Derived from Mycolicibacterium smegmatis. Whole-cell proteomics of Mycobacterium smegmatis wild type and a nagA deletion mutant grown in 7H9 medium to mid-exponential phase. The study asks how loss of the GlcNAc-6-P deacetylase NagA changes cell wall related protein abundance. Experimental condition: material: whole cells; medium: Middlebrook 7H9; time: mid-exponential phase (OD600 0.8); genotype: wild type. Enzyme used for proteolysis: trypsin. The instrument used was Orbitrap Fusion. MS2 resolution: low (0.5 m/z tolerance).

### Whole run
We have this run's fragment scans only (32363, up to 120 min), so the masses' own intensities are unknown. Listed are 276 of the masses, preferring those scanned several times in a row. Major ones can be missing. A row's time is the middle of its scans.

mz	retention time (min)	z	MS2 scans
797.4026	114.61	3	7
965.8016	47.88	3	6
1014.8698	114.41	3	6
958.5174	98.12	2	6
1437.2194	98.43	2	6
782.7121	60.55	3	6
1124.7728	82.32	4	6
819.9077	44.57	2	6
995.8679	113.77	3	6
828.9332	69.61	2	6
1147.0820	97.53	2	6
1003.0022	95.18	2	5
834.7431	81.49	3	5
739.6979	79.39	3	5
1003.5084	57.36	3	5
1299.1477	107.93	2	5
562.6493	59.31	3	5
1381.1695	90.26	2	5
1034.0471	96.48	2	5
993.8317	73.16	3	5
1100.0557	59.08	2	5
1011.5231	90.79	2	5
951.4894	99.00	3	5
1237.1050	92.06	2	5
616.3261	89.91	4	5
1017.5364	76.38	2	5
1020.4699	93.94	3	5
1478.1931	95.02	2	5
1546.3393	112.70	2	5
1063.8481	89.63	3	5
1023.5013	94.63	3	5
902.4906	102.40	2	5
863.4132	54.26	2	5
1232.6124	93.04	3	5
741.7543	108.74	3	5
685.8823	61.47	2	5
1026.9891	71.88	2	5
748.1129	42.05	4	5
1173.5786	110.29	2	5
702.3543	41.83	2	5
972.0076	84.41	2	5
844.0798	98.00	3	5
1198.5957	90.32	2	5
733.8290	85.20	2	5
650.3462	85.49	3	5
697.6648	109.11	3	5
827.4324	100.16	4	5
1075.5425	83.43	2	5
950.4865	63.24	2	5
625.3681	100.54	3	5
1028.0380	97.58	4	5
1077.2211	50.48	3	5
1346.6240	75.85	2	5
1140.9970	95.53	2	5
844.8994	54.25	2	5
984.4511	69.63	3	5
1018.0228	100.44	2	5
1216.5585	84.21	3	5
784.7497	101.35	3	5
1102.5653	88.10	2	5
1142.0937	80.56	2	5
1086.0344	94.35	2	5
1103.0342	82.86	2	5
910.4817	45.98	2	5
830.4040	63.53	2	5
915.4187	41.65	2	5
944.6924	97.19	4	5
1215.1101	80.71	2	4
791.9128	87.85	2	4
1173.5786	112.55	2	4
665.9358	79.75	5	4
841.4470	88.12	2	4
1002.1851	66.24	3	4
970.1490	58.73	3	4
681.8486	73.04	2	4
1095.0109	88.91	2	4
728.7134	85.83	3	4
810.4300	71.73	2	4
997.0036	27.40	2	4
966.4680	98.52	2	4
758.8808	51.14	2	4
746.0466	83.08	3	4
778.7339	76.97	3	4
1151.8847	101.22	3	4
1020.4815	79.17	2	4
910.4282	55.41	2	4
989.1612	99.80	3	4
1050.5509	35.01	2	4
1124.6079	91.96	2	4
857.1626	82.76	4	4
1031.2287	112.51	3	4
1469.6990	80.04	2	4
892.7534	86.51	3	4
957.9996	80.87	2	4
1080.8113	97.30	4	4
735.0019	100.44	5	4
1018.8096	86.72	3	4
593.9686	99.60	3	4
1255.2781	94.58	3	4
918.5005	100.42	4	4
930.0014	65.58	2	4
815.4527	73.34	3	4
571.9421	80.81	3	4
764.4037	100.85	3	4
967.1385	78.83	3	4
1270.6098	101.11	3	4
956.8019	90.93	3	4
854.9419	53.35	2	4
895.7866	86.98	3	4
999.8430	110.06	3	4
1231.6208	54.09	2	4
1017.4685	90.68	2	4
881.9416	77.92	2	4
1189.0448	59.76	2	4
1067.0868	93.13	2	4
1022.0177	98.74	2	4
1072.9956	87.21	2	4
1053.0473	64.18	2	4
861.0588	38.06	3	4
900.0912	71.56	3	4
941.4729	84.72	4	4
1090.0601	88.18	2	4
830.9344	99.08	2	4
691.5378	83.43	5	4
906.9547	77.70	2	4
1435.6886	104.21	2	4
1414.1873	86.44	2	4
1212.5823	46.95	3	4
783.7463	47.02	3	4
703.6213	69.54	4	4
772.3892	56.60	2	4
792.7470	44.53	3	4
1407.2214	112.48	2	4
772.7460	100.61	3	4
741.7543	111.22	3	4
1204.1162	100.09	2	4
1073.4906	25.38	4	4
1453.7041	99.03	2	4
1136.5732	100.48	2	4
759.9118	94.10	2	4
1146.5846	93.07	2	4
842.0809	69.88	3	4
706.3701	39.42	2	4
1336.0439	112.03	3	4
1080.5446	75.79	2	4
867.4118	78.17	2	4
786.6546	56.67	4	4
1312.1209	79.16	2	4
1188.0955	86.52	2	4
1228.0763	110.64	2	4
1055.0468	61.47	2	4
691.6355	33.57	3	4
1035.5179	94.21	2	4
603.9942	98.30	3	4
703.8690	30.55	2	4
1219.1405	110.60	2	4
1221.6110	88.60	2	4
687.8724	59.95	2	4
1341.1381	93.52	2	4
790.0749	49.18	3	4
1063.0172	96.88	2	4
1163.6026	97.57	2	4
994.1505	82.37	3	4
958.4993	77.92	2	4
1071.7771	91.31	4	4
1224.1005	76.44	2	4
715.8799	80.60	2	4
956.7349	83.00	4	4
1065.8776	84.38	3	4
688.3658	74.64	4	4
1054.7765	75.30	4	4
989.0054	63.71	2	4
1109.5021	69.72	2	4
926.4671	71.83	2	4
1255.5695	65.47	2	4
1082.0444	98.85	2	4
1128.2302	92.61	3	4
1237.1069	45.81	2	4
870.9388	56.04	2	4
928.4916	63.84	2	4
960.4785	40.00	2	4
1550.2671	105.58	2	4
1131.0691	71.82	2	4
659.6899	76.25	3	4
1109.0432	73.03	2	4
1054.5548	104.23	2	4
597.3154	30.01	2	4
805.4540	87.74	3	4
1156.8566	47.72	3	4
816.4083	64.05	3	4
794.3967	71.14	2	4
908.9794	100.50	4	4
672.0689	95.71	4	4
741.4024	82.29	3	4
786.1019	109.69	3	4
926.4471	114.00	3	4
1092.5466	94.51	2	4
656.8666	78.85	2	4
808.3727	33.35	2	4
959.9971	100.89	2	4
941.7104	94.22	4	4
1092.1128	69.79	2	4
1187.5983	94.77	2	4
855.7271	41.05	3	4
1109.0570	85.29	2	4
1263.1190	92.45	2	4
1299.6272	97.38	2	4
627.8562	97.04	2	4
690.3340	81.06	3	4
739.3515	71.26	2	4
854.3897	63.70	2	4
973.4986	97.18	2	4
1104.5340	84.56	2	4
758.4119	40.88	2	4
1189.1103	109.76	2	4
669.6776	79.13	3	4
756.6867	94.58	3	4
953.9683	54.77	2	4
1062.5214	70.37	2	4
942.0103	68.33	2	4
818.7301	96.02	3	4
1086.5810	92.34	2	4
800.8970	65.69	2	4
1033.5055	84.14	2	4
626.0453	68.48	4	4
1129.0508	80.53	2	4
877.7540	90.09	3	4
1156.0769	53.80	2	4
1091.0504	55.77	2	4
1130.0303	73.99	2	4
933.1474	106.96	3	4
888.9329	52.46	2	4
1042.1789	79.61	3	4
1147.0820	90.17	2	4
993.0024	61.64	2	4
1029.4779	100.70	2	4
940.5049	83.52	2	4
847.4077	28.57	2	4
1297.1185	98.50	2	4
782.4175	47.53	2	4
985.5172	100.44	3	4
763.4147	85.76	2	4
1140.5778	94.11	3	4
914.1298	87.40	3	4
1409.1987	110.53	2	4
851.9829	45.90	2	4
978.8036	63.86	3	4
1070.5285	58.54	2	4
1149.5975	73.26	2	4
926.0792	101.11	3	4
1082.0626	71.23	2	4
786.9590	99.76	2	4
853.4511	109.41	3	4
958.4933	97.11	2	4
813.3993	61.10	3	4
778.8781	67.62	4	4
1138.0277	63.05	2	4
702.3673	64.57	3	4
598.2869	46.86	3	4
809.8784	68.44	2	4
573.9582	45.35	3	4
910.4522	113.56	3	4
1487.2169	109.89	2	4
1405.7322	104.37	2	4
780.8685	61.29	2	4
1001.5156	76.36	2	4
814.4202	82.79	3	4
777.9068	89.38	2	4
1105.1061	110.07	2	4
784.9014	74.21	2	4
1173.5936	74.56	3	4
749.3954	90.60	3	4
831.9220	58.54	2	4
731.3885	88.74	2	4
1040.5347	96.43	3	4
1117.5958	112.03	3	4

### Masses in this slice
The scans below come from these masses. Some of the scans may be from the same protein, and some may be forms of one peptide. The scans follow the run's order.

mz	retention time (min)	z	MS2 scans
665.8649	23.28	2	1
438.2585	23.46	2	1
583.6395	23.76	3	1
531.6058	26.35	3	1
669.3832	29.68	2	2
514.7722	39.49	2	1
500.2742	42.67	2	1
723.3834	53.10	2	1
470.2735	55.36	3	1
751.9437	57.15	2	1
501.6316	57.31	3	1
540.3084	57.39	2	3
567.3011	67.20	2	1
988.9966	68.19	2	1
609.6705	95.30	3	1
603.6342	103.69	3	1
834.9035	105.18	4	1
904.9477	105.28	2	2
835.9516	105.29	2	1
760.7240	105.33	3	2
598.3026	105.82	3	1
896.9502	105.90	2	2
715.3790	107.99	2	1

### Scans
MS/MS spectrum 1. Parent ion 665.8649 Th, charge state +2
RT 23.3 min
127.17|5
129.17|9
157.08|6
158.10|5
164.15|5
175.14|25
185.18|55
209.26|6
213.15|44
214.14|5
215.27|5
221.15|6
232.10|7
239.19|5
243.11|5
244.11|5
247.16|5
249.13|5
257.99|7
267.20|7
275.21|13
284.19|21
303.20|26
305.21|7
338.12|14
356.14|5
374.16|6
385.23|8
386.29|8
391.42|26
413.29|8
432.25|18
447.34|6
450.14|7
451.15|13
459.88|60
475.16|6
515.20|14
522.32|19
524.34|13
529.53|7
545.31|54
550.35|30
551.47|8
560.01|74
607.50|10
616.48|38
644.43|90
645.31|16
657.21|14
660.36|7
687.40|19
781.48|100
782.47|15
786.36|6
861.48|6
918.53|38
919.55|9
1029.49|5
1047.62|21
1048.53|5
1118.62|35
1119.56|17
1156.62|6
Best match: VIAEHHVLEAGR (99%)
From: Transcriptional regulator, GntR family protein, putative (MSMEG_6639, A0R6R0)
Fragment assignments:
mz,ion
175.14,y1
232.10,y2
303.20,y3
432.25,y4
545.31,y5
644.43,y6
781.48,y7
391.42,y7^2+
918.53,y8
459.88,y8^2+
1047.62,y9
524.34,y9^2+
1118.62,y10
560.01,y10^2+
616.48,y11^2+
213.15,b2
284.19,b3
413.29,b4
550.35,b5
687.40,b6
786.36,b7
1156.62,b11
157.08,y1-H2O
1029.49,y9-H2O
607.50,y11-H2O^2+
267.20,b3-NH3
185.18,a2
385.23,a4
522.32,a5
657.21,precursor-H2O^2+
551.47,b5 isotope
645.31,y6 isotope
782.47,y7 isotope
919.55,y8 isotope
1048.53,y9 isotope
1119.56,y10 isotope

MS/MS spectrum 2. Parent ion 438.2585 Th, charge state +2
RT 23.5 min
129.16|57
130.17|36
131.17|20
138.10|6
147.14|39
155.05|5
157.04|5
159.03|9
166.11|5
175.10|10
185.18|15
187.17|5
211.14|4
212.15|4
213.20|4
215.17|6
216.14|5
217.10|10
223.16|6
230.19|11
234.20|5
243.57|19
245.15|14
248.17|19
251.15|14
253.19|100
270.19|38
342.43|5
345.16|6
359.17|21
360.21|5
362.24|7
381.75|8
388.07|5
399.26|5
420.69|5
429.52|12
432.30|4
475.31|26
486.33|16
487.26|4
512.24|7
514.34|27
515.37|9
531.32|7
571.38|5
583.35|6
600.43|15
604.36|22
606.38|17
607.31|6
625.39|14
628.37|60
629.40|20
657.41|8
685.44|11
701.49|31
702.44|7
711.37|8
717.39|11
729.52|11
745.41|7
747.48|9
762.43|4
Best match: IRPFNTK (99%)
From: Endoribonuclease L-PSP superfamily protein (MSMEG_1681, A0QT19)
Fragment assignments:
mz,ion
147.14,y1
248.17,y2
362.24,y3
606.38,y5
762.43,y6
381.75,y6^2+
270.19,b2
514.34,b4
628.37,b5
729.52,b6
129.16,y1-H2O
230.19,y2-H2O
345.16,y3-NH3
745.41,y6-NH3
253.19,b2-NH3
711.37,b6-H2O
486.33,a4
600.43,a5
429.52,precursor-H2O^2+
515.37,b4 isotope
607.31,y5 isotope
629.40,b5 isotope

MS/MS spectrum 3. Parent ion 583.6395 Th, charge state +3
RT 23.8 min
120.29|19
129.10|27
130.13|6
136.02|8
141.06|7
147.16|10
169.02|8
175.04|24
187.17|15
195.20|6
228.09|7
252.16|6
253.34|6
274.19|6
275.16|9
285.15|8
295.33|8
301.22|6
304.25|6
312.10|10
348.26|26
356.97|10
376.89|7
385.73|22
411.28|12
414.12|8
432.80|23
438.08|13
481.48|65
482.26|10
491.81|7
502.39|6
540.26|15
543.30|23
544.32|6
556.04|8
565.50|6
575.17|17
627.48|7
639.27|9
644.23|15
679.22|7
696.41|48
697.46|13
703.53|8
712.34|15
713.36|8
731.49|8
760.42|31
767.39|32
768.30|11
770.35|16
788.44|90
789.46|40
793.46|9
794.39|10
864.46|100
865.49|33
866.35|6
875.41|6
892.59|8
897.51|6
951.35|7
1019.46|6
Best match: RVTGETSGPPAGVEVHR (99%)
From: Acetyltransferase, GNAT family (MSMEI_0973, I7FF19)
Fragment assignments:
mz,ion
175.04,y1
312.10,y2
411.28,y3
540.26,y4
639.27,y5
696.41,y6
767.39,y7
864.46,y8
432.80,y8^2+
481.48,y9^2+
414.12,b4
543.30,b5
644.23,b6
731.49,b7
491.81,b10^2+
556.04,b12^2+
770.35,b8-H2O
385.73,b8-H2O^2+
129.10,a1
228.09,a2
697.46,y6 isotope
768.30,y7 isotope
865.49,y8 isotope

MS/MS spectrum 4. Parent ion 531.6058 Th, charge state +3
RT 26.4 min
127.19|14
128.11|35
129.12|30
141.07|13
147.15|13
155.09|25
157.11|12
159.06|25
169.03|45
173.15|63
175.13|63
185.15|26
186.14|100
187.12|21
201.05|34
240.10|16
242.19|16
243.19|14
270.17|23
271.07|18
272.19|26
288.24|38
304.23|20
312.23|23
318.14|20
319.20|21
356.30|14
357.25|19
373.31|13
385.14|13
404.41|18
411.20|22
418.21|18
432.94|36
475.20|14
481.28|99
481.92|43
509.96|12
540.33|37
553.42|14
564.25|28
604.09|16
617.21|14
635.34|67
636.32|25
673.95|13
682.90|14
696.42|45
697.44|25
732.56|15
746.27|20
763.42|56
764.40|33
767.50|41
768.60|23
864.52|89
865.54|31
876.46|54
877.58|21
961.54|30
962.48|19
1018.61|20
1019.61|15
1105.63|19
Compared with scan 3, the neutral mass is about 156.10 Da lighter. Shared peaks include scan 3's y2, y3, y4, y6, y7, y8, y8^2+ and y9^2+.
Best match: VTGETSGPPAGVEVHR (99%)
From: Acetyltransferase, GNAT family (MSMEI_0973, I7FF19)
Fragment assignments:
mz,ion
175.13,y1
312.23,y2
411.20,y3
540.33,y4
696.42,y6
767.50,y7
864.52,y8
432.94,y8^2+
961.54,y9
481.28,y9^2+
1018.61,y10
509.96,y10^2+
1105.63,y11
553.42,y11^2+
604.09,y12^2+
201.05,b2
240.10,b3-H2O
356.30,b8-H2O^2+
173.15,a2
697.44,y6 isotope
768.60,y7 isotope
865.54,y8 isotope
962.48,y9 isotope
1019.61,y10 isotope

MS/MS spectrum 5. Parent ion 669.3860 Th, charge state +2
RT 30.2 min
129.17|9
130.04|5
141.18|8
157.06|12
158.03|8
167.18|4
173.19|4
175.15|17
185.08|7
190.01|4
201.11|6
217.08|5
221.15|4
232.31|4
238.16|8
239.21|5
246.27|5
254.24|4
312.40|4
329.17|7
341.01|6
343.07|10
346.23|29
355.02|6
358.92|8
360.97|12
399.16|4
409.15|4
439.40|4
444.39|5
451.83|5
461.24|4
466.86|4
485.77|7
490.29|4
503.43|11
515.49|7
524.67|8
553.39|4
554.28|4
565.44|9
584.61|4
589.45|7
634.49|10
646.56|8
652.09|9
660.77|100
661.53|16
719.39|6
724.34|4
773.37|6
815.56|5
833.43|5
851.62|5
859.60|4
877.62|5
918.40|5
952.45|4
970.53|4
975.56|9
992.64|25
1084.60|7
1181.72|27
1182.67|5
Best match: RPVVIVVNDNGR (99%)
From: 1-deoxy-D-xylulose-5-phosphate synthase (dxs, A0QW19)
Fragment assignments:
mz,ion
175.15,y1
232.31,y2
346.23,y3
461.24,y4
773.37,y7
1084.60,y10
1181.72,y11
254.24,b2
565.44,b5
877.62,b8
992.64,b9
157.06,y1-H2O
646.56,b6-H2O
859.60,b8-H2O
975.56,b9-NH3
129.17,a1
660.77,precursor-H2O^2+
1182.67,y11 isotope

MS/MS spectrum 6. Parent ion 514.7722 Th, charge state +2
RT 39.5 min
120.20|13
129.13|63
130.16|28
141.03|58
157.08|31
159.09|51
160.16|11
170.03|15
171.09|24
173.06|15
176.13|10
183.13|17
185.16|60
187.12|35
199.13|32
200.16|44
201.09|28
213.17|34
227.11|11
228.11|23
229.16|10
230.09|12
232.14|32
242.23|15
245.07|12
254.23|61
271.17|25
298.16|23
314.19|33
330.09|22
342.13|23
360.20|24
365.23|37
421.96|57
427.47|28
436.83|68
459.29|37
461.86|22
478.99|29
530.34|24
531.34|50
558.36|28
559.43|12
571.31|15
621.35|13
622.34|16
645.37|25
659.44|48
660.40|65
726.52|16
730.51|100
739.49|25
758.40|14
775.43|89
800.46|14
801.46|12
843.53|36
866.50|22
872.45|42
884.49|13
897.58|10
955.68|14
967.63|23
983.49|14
Best match: GVPDESVLGR (99%)
From: Acetyltransferase, GNAT family (MSMEI_0973, I7FF19)
Fragment assignments:
mz,ion
232.14,y2
531.34,y5
660.40,y6
775.43,y7
872.45,y8
436.83,y8^2+
157.08,b2
254.23,b3
758.40,y7-NH3
129.13,a2

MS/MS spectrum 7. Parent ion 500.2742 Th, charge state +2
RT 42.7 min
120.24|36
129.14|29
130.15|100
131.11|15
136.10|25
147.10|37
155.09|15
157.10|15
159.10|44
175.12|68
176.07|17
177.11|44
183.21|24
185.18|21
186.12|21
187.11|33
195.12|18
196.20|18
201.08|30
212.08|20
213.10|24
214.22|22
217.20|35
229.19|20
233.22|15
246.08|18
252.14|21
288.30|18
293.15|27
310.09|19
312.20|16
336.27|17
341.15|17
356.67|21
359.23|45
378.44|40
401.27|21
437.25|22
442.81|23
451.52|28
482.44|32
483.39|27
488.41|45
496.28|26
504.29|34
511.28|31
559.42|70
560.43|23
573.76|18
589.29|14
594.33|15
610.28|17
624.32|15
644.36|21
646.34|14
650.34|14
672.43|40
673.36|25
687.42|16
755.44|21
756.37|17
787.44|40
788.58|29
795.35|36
Best match: LVHSREMK (60%)
From: Intracellular chorismate mutase (MSMEG_5536, A0R3N5), if the peptide is right
Fragment assignments:
mz,ion
147.10,y1
650.34,y5
787.44,y6
213.10,b2
437.25,b4
129.14,y1-H2O
195.12,b2-H2O
185.18,a2

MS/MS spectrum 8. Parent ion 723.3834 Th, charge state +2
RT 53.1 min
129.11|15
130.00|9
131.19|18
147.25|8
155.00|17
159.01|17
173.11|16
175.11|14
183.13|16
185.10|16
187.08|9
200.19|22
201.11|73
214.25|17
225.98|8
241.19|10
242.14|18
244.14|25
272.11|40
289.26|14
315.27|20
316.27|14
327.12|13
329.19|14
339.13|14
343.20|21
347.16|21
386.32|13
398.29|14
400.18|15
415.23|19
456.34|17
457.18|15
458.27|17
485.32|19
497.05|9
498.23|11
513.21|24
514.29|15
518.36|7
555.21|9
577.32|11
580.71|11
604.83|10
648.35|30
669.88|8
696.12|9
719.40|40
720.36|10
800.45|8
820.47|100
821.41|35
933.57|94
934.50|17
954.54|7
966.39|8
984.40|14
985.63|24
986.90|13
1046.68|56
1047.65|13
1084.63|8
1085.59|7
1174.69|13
Best match: AEAQLITAATEATR (99%)
From: Acetyltransferase, GNAT family (MSMEI_0973, I7FF19)
Fragment assignments:
mz,ion
175.11,y1
347.16,y3
577.32,y5
648.35,y6
719.40,y7
820.47,y8
933.57,y9
1046.68,y10
1174.69,y11
201.11,b2
272.11,b3
400.18,b4
513.21,b5
329.19,y3-H2O
183.13,b2-H2O
173.11,a2
244.14,a3
485.32,a5
458.27,y4-H2O or y9-H2O^2+
720.36,y7 isotope
821.41,y8 isotope
934.50,y9 isotope
1047.65,y10 isotope

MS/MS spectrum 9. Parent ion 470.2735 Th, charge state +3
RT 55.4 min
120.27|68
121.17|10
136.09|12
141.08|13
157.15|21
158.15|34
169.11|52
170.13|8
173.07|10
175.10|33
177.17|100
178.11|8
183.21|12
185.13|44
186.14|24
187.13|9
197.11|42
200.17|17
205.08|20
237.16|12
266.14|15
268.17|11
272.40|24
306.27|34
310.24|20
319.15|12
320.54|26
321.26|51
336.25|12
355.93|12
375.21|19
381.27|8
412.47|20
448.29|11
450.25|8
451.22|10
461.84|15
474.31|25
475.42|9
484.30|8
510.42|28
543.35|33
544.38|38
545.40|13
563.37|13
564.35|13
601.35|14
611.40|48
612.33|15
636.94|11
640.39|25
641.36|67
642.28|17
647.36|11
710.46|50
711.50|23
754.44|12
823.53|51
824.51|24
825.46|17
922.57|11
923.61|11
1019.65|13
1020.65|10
Best match: GFNAPVIVHVVTR (99%)
From: 1-deoxy-D-xylulose-5-phosphate synthase (dxs, A0QW19)
Fragment assignments:
mz,ion
175.10,y1
375.21,y3
474.31,y4
611.40,y5
306.27,y5^2+
710.46,y6
355.93,y6^2+
823.53,y7
412.47,y7^2+
922.57,y8
461.84,y8^2+
1019.65,y9
510.42,y9^2+
205.08,b2
319.15,b3
157.15,y1-H2O
158.15,y1-NH3
177.17,a2
120.27,immonium F
475.42,y4 isotope
612.33,y5 isotope
711.50,y6 isotope
824.51,y7 isotope
1020.65,y9 isotope

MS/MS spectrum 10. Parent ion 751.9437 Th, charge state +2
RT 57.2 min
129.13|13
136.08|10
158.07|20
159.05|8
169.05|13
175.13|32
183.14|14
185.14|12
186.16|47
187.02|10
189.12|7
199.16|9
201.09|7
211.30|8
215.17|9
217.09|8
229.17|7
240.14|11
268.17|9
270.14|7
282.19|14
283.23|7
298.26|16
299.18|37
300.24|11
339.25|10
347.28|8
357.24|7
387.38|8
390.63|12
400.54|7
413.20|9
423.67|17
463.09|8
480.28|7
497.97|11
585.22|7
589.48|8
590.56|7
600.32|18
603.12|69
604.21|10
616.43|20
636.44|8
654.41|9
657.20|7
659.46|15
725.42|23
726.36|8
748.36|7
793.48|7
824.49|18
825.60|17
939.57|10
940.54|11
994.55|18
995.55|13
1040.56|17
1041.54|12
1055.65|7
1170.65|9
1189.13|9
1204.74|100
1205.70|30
Best match: NALPLGLAHGATLVR (99%)
From: Dihydrodipicolinate reductase (MSMEG_0894, A0QQV9)
Fragment assignments:
mz,ion
175.13,y1
387.38,y3
616.43,y6
824.49,y8
994.55,y10
497.97,y10^2+
1204.74,y12
603.12,y12^2+
659.46,y13^2+
186.16,b2
299.18,b3
169.05,b2-NH3
282.19,b3-NH3
158.07,a2 or y1-NH3
995.55,y10 isotope
1205.70,y12 isotope

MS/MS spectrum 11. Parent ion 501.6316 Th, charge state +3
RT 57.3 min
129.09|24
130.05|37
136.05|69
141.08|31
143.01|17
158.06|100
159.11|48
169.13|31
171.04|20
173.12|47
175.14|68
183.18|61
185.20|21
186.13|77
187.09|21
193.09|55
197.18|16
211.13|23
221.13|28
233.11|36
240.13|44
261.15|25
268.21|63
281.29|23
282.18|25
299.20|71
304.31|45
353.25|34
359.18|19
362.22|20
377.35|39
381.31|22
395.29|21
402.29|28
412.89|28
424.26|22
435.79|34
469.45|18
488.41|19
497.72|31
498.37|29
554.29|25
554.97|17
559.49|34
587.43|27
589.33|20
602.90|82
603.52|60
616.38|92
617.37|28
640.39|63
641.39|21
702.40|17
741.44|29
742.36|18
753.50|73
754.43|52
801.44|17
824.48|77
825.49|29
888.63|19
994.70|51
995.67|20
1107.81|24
The same neutral mass as scan 10, at another charge and at about the same time. Shared peaks include scan 10's b2, b3, y1, y6, y8, y10, y10^2+ and y12^2+.
Best match: NALPLGLAHGATLVR (99%)
From: Dihydrodipicolinate reductase (MSMEG_0894, A0QQV9)
Fragment assignments:
mz,ion
175.14,y1
488.41,y4
559.49,y5
616.38,y6
753.50,y7
377.35,y7^2+
824.48,y8
412.89,y8^2+
469.45,y9^2+
994.70,y10
497.72,y10^2+
1107.81,y11
554.29,y11^2+
602.90,y12^2+
402.29,y12^3+
186.13,b2
299.20,b3
169.13,b2-NH3
281.29,b3-H2O
282.18,b3-NH3
158.06,a2
617.37,y6 isotope
825.49,y8 isotope
995.67,y10 isotope

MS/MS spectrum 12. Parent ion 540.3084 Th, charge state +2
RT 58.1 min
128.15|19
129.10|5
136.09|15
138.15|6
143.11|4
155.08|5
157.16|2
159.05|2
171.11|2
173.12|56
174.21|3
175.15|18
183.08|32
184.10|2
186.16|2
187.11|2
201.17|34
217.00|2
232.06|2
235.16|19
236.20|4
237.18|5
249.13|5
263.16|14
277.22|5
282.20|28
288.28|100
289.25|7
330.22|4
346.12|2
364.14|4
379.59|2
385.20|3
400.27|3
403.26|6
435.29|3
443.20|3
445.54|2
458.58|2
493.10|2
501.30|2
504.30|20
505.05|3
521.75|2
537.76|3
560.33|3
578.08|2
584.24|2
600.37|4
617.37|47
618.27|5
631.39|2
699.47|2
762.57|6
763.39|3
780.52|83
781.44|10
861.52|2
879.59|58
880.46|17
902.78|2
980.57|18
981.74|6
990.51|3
Best match: VTVYLTDIR (99%)
From: Endoribonuclease L-PSP superfamily protein (MSMEG_1681, A0QT19)
Fragment assignments:
mz,ion
175.15,y1
288.28,y2
403.26,y3
504.30,y4
617.37,y5
780.52,y6
879.59,y7
980.57,y8
201.17,b2
157.16,y1-H2O
385.20,y3-H2O
600.37,y5-NH3
861.52,y7-H2O
183.08,b2-H2O
282.20,b3-H2O
173.12,a2
435.29,a4
136.09,immonium Y
618.27,y5 isotope
781.44,y6 isotope
880.46,y7 isotope
981.74,y8 isotope

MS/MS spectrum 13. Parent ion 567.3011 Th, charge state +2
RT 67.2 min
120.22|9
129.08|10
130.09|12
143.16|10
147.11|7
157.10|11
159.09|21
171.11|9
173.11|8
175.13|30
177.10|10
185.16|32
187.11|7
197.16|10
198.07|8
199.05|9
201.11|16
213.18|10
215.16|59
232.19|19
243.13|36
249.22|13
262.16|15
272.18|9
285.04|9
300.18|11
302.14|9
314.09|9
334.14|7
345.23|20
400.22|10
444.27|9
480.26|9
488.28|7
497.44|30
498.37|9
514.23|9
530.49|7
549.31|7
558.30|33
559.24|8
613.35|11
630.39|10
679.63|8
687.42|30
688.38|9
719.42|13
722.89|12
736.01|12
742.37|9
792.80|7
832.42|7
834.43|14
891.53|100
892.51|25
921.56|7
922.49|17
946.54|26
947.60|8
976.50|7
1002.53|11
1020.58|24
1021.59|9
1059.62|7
Best match: LEGFENVLGR (99%)
From: Acetyltransferase, GNAT family (MSMEI_0973, I7FF19)
Fragment assignments:
mz,ion
175.13,y1
232.19,y2
345.23,y3
444.27,y4
687.42,y6
834.43,y7
891.53,y8
1020.58,y9
243.13,b2
300.18,b3
157.10,y1-H2O
1002.53,y9-H2O
215.16,a2
272.18,a3
120.22,immonium F
688.38,y6 isotope
892.51,y8 isotope
1021.59,y9 isotope

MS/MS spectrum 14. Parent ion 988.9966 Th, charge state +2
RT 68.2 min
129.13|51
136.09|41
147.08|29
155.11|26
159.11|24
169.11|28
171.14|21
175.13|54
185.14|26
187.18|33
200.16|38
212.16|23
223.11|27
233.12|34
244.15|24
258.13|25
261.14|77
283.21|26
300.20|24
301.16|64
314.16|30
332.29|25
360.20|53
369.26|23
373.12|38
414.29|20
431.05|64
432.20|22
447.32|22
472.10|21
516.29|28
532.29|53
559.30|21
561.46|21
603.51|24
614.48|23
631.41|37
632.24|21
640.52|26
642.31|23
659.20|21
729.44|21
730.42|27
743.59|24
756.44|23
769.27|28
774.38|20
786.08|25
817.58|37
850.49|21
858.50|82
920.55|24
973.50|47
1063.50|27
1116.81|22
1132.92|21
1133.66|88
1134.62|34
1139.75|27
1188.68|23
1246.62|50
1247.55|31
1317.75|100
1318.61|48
Best match: AGATPYVALC(+57.02)DGAVVGGGSVR (99%)
From: Acetyltransferase, GNAT family (MSMEI_0973, I7FF19)
Fragment assignments:
mz,ion
175.13,y1
532.29,y6
631.41,y7
730.42,y8
858.50,y10
973.50,y11
1133.66,y12
1246.62,y13
1317.75,y14
129.13,b2
200.16,b3
301.16,b4
283.21,b4-H2O
642.31,b7-H2O
136.09,immonium Y
1134.62,y12 isotope
1318.61,y14 isotope

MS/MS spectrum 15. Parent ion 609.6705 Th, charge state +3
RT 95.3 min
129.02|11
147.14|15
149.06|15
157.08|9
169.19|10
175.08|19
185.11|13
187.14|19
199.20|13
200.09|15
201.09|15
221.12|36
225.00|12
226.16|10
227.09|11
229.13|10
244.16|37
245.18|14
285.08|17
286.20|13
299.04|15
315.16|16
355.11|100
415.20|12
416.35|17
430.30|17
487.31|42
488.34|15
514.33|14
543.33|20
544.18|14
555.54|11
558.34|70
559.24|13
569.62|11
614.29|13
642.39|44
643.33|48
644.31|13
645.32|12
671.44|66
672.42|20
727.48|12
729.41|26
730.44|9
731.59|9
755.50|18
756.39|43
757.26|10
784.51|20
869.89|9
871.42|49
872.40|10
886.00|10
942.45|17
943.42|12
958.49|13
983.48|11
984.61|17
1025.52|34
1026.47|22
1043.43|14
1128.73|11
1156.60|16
Best match: REIDELDATIIAAIQR (99%)
From: Intracellular chorismate mutase (MSMEG_5536, A0R3N5)
Fragment assignments:
mz,ion
175.08,y1
416.35,y3
487.31,y4
244.16,y4^2+
558.34,y5
671.44,y6
784.51,y7
200.09,b3^2+
514.33,b4
643.33,b5
756.39,b6
871.42,b7
942.45,b8
1043.43,b9
1156.60,b10
157.08,y1-H2O
1025.52,b9-H2O
129.02,a1
488.34,y4 isotope
559.24,y5 isotope
644.31,b5 isotope
672.42,y6 isotope
757.26,b6 isotope
872.40,b7 isotope
943.42,b8 isotope
1026.47,b9-H2O isotope

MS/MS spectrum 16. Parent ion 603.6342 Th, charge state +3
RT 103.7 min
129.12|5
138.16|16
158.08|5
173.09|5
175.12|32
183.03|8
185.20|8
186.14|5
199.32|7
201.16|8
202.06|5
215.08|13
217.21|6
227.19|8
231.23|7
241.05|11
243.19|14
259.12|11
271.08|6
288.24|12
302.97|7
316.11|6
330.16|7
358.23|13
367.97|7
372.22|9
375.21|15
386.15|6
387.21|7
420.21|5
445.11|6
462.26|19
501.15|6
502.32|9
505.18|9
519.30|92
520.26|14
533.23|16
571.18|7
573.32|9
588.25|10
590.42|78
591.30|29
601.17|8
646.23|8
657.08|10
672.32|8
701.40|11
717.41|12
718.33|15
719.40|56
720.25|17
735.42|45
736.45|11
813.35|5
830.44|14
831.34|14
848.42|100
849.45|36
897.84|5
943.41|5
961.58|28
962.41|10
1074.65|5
Best match: AMSNIAM(+15.99)LLEEAGSSLR (65%); else AM(+15.99)SNIAMLLEEAGSSLR (35%)
The doubt is over which residue is modified.
From: Endoribonuclease L-PSP superfamily protein (MSMEG_1681, A0QT19)
Fragment assignments for the first candidate:
mz,ion
175.12,y1
288.24,y2
375.21,y3
462.26,y4
519.30,y5
590.42,y6
719.40,y7
1074.65,y10
259.12,b5^2+
588.25,b6
735.42,b7
158.08,y1-NH3
358.23,y3-NH3
502.32,y5-NH3
573.32,y6-NH3
701.40,y7-H2O
386.15,b4-H2O
387.21,b4-NH3
571.18,b6-NH3
717.41,b7-H2O
718.33,b7-NH3 or b14^2+
830.44,b8-H2O or y8-H2O
848.42,y8 or b8
961.58,y9 or b9
520.26,y5 isotope
591.30,y6 isotope
720.25,y7 isotope
736.45,b7 isotope

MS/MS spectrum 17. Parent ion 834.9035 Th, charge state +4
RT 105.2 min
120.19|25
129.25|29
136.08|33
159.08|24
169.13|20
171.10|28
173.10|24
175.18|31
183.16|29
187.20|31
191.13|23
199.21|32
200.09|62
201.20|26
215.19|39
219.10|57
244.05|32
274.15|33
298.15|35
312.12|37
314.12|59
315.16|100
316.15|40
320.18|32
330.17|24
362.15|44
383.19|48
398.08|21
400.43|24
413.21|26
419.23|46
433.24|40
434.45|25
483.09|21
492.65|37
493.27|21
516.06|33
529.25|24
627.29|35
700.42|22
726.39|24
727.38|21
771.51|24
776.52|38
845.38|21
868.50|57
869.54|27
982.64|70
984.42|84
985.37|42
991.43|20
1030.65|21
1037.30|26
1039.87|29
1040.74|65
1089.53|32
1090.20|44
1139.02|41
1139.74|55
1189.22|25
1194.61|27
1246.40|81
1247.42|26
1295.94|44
Best match: AQDLTAFVDVVVDGFAHPDAQGVPSHEDFPR (99%)
From: Acetyltransferase, GNAT family (MSMEI_0973, I7FF19)
Fragment assignments:
mz,ion
175.18,y1
419.23,y3
984.42,y8
776.52,y14^2+
845.38,y15^2+
982.64,y18^2+
1039.87,y19^2+
1139.02,y21^2+
1246.40,y23^2+
1295.94,y24^2+
200.09,b2
315.16,b3
529.25,b5
183.16,b2-NH3
1089.53,y20^2+ or y30^3+
120.19,immonium F
985.37,y8 isotope

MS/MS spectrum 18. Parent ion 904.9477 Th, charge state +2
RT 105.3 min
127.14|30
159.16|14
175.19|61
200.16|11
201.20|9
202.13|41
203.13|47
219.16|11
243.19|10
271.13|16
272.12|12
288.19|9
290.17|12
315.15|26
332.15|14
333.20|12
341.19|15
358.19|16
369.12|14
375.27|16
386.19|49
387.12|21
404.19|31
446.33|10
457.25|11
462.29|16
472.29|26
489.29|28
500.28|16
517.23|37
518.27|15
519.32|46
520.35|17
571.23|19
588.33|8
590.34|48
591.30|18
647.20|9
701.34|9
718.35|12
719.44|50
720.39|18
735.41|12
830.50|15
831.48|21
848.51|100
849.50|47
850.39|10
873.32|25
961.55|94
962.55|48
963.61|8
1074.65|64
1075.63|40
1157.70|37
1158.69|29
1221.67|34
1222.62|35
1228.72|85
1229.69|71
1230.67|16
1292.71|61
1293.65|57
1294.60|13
Best match: AMSNIAM(+15.99)LLEEAGSSLR (99%)
From: Endoribonuclease L-PSP superfamily protein (MSMEG_1681, A0QT19)
Fragment assignments:
mz,ion
288.19,y2
375.27,y3
462.29,y4
519.32,y5
590.34,y6
719.44,y7
848.51,y8
961.55,y9
1074.65,y10
1221.67,y11
1292.71,y12
203.13,b2
290.17,b3
404.19,b4
517.23,b5
588.33,b6
735.41,b7
358.19,y3-NH3
701.34,y7-H2O
386.19,b4-H2O
500.28,b5-NH3
571.23,b6-NH3
718.35,b7-NH3
489.29,a5
175.19,y1 or a2
830.50,y8-H2O or b8-H2O
831.48,b8-NH3 or y8-NH3
518.27,b5 isotope
520.35,y5 isotope
591.30,y6 isotope
720.39,y7 isotope
849.50,y8 isotope
962.55,y9 isotope
1075.63,y10 isotope
1293.65,y12 isotope

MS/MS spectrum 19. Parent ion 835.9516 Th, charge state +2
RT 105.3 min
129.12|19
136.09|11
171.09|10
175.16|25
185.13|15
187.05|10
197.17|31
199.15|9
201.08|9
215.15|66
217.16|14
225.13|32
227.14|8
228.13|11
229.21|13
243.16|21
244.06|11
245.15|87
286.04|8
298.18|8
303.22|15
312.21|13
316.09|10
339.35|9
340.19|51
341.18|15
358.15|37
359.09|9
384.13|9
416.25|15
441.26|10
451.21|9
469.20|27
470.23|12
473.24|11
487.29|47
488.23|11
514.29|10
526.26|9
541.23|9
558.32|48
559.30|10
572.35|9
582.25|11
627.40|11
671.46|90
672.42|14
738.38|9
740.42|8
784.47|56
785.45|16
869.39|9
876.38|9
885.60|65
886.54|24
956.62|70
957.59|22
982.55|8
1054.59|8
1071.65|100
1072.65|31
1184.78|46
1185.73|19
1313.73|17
Relative to scan 15, this peptide measures about 156.10 Da lighter. The peaks in common include scan 15's y1, y3, y4, y5, y6 and y7. Moved by the same mass: that scan's b4 to 358.15 (b3 here).
Best match: EIDELDATIIAAIQR (99%)
From: Intracellular chorismate mutase (MSMEG_5536, A0R3N5)
Fragment assignments:
mz,ion
175.16,y1
303.22,y2
416.25,y3
487.29,y4
558.32,y5
671.46,y6
784.47,y7
885.60,y8
956.62,y9
1071.65,y10
1184.78,y11
1313.73,y12
243.16,b2
358.15,b3
1054.59,y10-NH3
225.13,b2-H2O
340.19,b3-H2O
469.20,b4-H2O
582.25,b5-H2O
869.39,b8-H2O
982.55,b9-H2O
215.15,a2
572.35,a5
359.09,b3 isotope
488.23,y4 isotope
559.30,y5 isotope
672.42,y6 isotope
785.45,y7 isotope
886.54,y8 isotope
957.59,y9 isotope
1072.65,y10 isotope
1185.73,y11 isotope

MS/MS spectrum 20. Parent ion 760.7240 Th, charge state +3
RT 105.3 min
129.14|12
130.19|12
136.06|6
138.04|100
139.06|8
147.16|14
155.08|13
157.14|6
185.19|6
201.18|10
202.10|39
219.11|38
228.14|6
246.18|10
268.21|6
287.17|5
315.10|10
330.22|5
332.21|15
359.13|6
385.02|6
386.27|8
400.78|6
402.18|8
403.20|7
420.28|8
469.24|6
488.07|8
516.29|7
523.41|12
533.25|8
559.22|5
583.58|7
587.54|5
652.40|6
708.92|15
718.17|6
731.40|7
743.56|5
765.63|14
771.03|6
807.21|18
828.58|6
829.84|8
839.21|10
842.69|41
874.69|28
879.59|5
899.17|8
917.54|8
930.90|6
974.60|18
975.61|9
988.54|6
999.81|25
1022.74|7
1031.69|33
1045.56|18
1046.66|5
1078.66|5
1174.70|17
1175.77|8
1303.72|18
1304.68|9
Best match: AM(+15.99)SNIAM(+15.99)LLEEAGSSLRDIVK (99%)
From: Endoribonuclease L-PSP superfamily protein (MSMEG_1681, A0QT19)
Fragment assignments:
mz,ion
147.16,y1
246.18,y2
743.56,y6
917.54,y8
974.60,y9
1045.56,y10
523.41,y10^2+
1174.70,y11
1303.72,y12
652.40,y12^2+
708.92,y13^2+
765.63,y14^2+
839.21,y15^2+
874.69,y16^2+
1031.69,y19^2+
219.11,b2
420.28,b4
533.25,b5
129.14,y1-H2O
228.14,y2-H2O
1022.74,y19-H2O^2+
201.18,b2-H2O
402.18,b4-H2O
516.29,b5-NH3
975.61,y9 isotope
1046.66,y10 isotope
1175.77,y11 isotope
1304.68,y12 isotope

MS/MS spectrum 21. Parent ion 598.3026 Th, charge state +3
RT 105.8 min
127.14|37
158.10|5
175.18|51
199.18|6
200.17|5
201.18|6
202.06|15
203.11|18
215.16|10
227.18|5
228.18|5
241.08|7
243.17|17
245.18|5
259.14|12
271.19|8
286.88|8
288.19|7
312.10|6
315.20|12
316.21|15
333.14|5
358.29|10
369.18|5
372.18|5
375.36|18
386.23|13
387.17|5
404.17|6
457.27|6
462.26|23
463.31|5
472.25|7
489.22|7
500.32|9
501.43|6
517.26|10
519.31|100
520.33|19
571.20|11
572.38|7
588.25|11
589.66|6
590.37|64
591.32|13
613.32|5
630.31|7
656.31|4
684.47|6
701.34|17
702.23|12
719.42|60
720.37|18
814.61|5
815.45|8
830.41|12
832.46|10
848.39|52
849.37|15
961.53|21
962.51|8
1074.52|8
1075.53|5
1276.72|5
Against scan 18, the neutral mass is about 15.99 Da lighter. Shared peaks include that scan's y2, y3, y4, y5, y6, y7, y8 and y9. Shifted by that mass: that scan's y12 to 1276.72.
Best match: AMSNIAMLLEEAGSSLR (99%)
From: Endoribonuclease L-PSP superfamily protein (MSMEG_1681, A0QT19)
Fragment assignments:
mz,ion
175.18,y1
288.19,y2
375.36,y3
462.26,y4
519.31,y5
590.37,y6
719.42,y7
848.39,y8
961.53,y9
1276.72,y12
203.11,b2
404.17,b4
517.26,b5
259.14,b5^2+
588.25,b6
832.46,b8
158.10,y1-NH3
271.19,y2-NH3
358.29,y3-NH3
830.41,y8-H2O
472.25,y9-H2O^2+
386.23,b4-H2O
500.32,b5-NH3
571.20,b6-NH3
815.45,b8-NH3
701.34,b7-H2O or y7-H2O
1074.52,b10 or y10
463.31,y4 isotope
520.33,y5 isotope
591.32,y6 isotope
720.37,y7 isotope
849.37,y8 isotope
962.51,y9 isotope

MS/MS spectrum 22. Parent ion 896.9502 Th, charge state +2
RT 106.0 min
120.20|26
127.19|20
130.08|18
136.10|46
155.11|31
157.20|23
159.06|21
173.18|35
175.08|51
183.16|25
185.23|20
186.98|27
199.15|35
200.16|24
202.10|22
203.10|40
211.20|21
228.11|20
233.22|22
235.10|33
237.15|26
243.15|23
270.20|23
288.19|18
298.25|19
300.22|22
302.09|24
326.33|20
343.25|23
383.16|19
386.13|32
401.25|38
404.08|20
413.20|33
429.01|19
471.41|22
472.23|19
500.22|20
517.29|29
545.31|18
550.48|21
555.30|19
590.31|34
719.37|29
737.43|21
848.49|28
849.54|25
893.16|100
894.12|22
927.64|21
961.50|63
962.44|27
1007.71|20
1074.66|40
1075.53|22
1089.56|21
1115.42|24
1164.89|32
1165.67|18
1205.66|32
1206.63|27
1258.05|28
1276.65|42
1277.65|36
The same neutral mass as scan 21, in a different charge state and at about the same time. Shared peaks include scan 21's b2, b4, b5, y2, y6, y8, y9 and y12.
Best match: AMSNIAMLLEEAGSSLR (99%)
From: Endoribonuclease L-PSP superfamily protein (MSMEG_1681, A0QT19)
Fragment assignments:
mz,ion
288.19,y2
590.31,y6
848.49,y8
961.50,y9
1074.66,y10
1205.66,y11
1276.65,y12
203.10,b2
404.08,b4
517.29,b5
157.20,y1-H2O
270.20,y2-H2O
386.13,b4-H2O
500.22,b5-NH3
175.08,a2 or y1
719.37,b7 or y7
962.44,y9 isotope
1075.53,y10 isotope
1206.63,y11 isotope
1277.65,y12 isotope

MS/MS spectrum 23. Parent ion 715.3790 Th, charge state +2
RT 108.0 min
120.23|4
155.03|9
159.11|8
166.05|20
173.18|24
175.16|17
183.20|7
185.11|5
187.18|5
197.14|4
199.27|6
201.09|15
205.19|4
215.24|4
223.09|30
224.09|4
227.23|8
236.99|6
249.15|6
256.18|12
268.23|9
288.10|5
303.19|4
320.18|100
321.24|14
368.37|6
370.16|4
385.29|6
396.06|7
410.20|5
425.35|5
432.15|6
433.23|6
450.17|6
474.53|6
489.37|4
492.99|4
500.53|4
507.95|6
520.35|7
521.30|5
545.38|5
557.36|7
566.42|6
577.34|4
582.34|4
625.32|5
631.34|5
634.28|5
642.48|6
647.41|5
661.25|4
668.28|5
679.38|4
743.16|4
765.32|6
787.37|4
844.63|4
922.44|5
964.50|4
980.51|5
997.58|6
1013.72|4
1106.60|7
Best match: LGPLAGGLGGFGLPGM(+15.99) (90%)
From: Nucleoid-associated protein MSMEG_6280 (MSMEG_6280, A0R5R1)
Fragment assignments:
mz,ion
166.05,y1
223.09,y2
320.18,y3
433.23,y4
268.23,b3
566.42,b7
679.38,b8
997.58,b12
205.19,y2-H2O
120.23,immonium F

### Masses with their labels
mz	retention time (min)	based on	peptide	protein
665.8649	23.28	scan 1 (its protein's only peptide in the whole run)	VIAEHHVLEAGR	Transcriptional regulator, GntR family protein, putative (A0R6R0) (rests on one peptide)
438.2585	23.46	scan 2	IRPFNTK	Endoribonuclease L-PSP superfamily protein (A0QT19)
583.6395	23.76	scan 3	RVTGETSGPPAGVEVHR	Acetyltransferase, GNAT family (I7FF19)
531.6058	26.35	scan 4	VTGETSGPPAGVEVHR	Acetyltransferase, GNAT family (I7FF19)
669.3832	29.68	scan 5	RPVVIVVNDNGR	dxs
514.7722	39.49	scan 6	GVPDESVLGR	Acetyltransferase, GNAT family (I7FF19)
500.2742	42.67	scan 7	LVHSREMK (uncertain)	MSMEG_5536, if the peptide is right
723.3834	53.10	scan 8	AEAQLITAATEATR	Acetyltransferase, GNAT family (I7FF19)
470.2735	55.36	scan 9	GFNAPVIVHVVTR	dxs
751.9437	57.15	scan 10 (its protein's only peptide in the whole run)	NALPLGLAHGATLVR	Dihydrodipicolinate reductase (A0QQV9) (rests on one peptide)
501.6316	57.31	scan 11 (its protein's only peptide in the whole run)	NALPLGLAHGATLVR	Dihydrodipicolinate reductase (A0QQV9) (rests on one peptide)
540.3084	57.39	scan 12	VTVYLTDIR	Endoribonuclease L-PSP superfamily protein (A0QT19)
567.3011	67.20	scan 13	LEGFENVLGR	Acetyltransferase, GNAT family (I7FF19)
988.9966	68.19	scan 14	AGATPYVALC(+57.02)DGAVVGGGSVR	Acetyltransferase, GNAT family (I7FF19)
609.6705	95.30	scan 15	REIDELDATIIAAIQR	MSMEG_5536
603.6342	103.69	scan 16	AMSNIAM(+15.99)LLEEAGSSLR (site uncertain)	Endoribonuclease L-PSP superfamily protein (A0QT19)
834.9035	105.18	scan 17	AQDLTAFVDVVVDGFAHPDAQGVPSHEDFPR	Acetyltransferase, GNAT family (I7FF19)
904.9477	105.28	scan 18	AMSNIAM(+15.99)LLEEAGSSLR	Endoribonuclease L-PSP superfamily protein (A0QT19)
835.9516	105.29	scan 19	EIDELDATIIAAIQR	MSMEG_5536
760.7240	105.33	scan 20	AM(+15.99)SNIAM(+15.99)LLEEAGSSLRDIVK	Endoribonuclease L-PSP superfamily protein (A0QT19)
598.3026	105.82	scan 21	AMSNIAMLLEEAGSSLR	Endoribonuclease L-PSP superfamily protein (A0QT19)
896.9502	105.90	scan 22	AMSNIAMLLEEAGSSLR	Endoribonuclease L-PSP superfamily protein (A0QT19)
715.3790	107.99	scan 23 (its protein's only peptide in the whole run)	LGPLAGGLGGFGLPGM(+15.99)	Nucleoid-associated protein MSMEG_6280 (A0R5R1) (rests on one peptide)

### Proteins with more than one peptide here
- Scans 2, 12, 16, 18, 20, 21 and 22: 4 peptides of Endoribonuclease L-PSP superfamily protein (MSMEG_1681, A0QT19). These scans cover residues 14-20 and 70-99 of its 147 residues.
- Scans 3, 4, 6, 8, 13, 14 and 17: 7 peptides of Acetyltransferase, GNAT family (MSMEI_0973, I7FF19). These scans cover residues 27-40, 75-84, 119-176 and 189-209 of its 285 residues.
- Scans 5 and 9: 2 peptides of 1-deoxy-D-xylulose-5-phosphate synthase (dxs, A0QW19). These scans cover residues 164-175 and 267-279 of its 638 residues.
- Scans 15 and 19: 2 peptides of Intracellular chorismate mutase (MSMEG_5536, A0R3N5). These scans cover residues 32-47 of its 104 residues. Scan 7 may belong here too.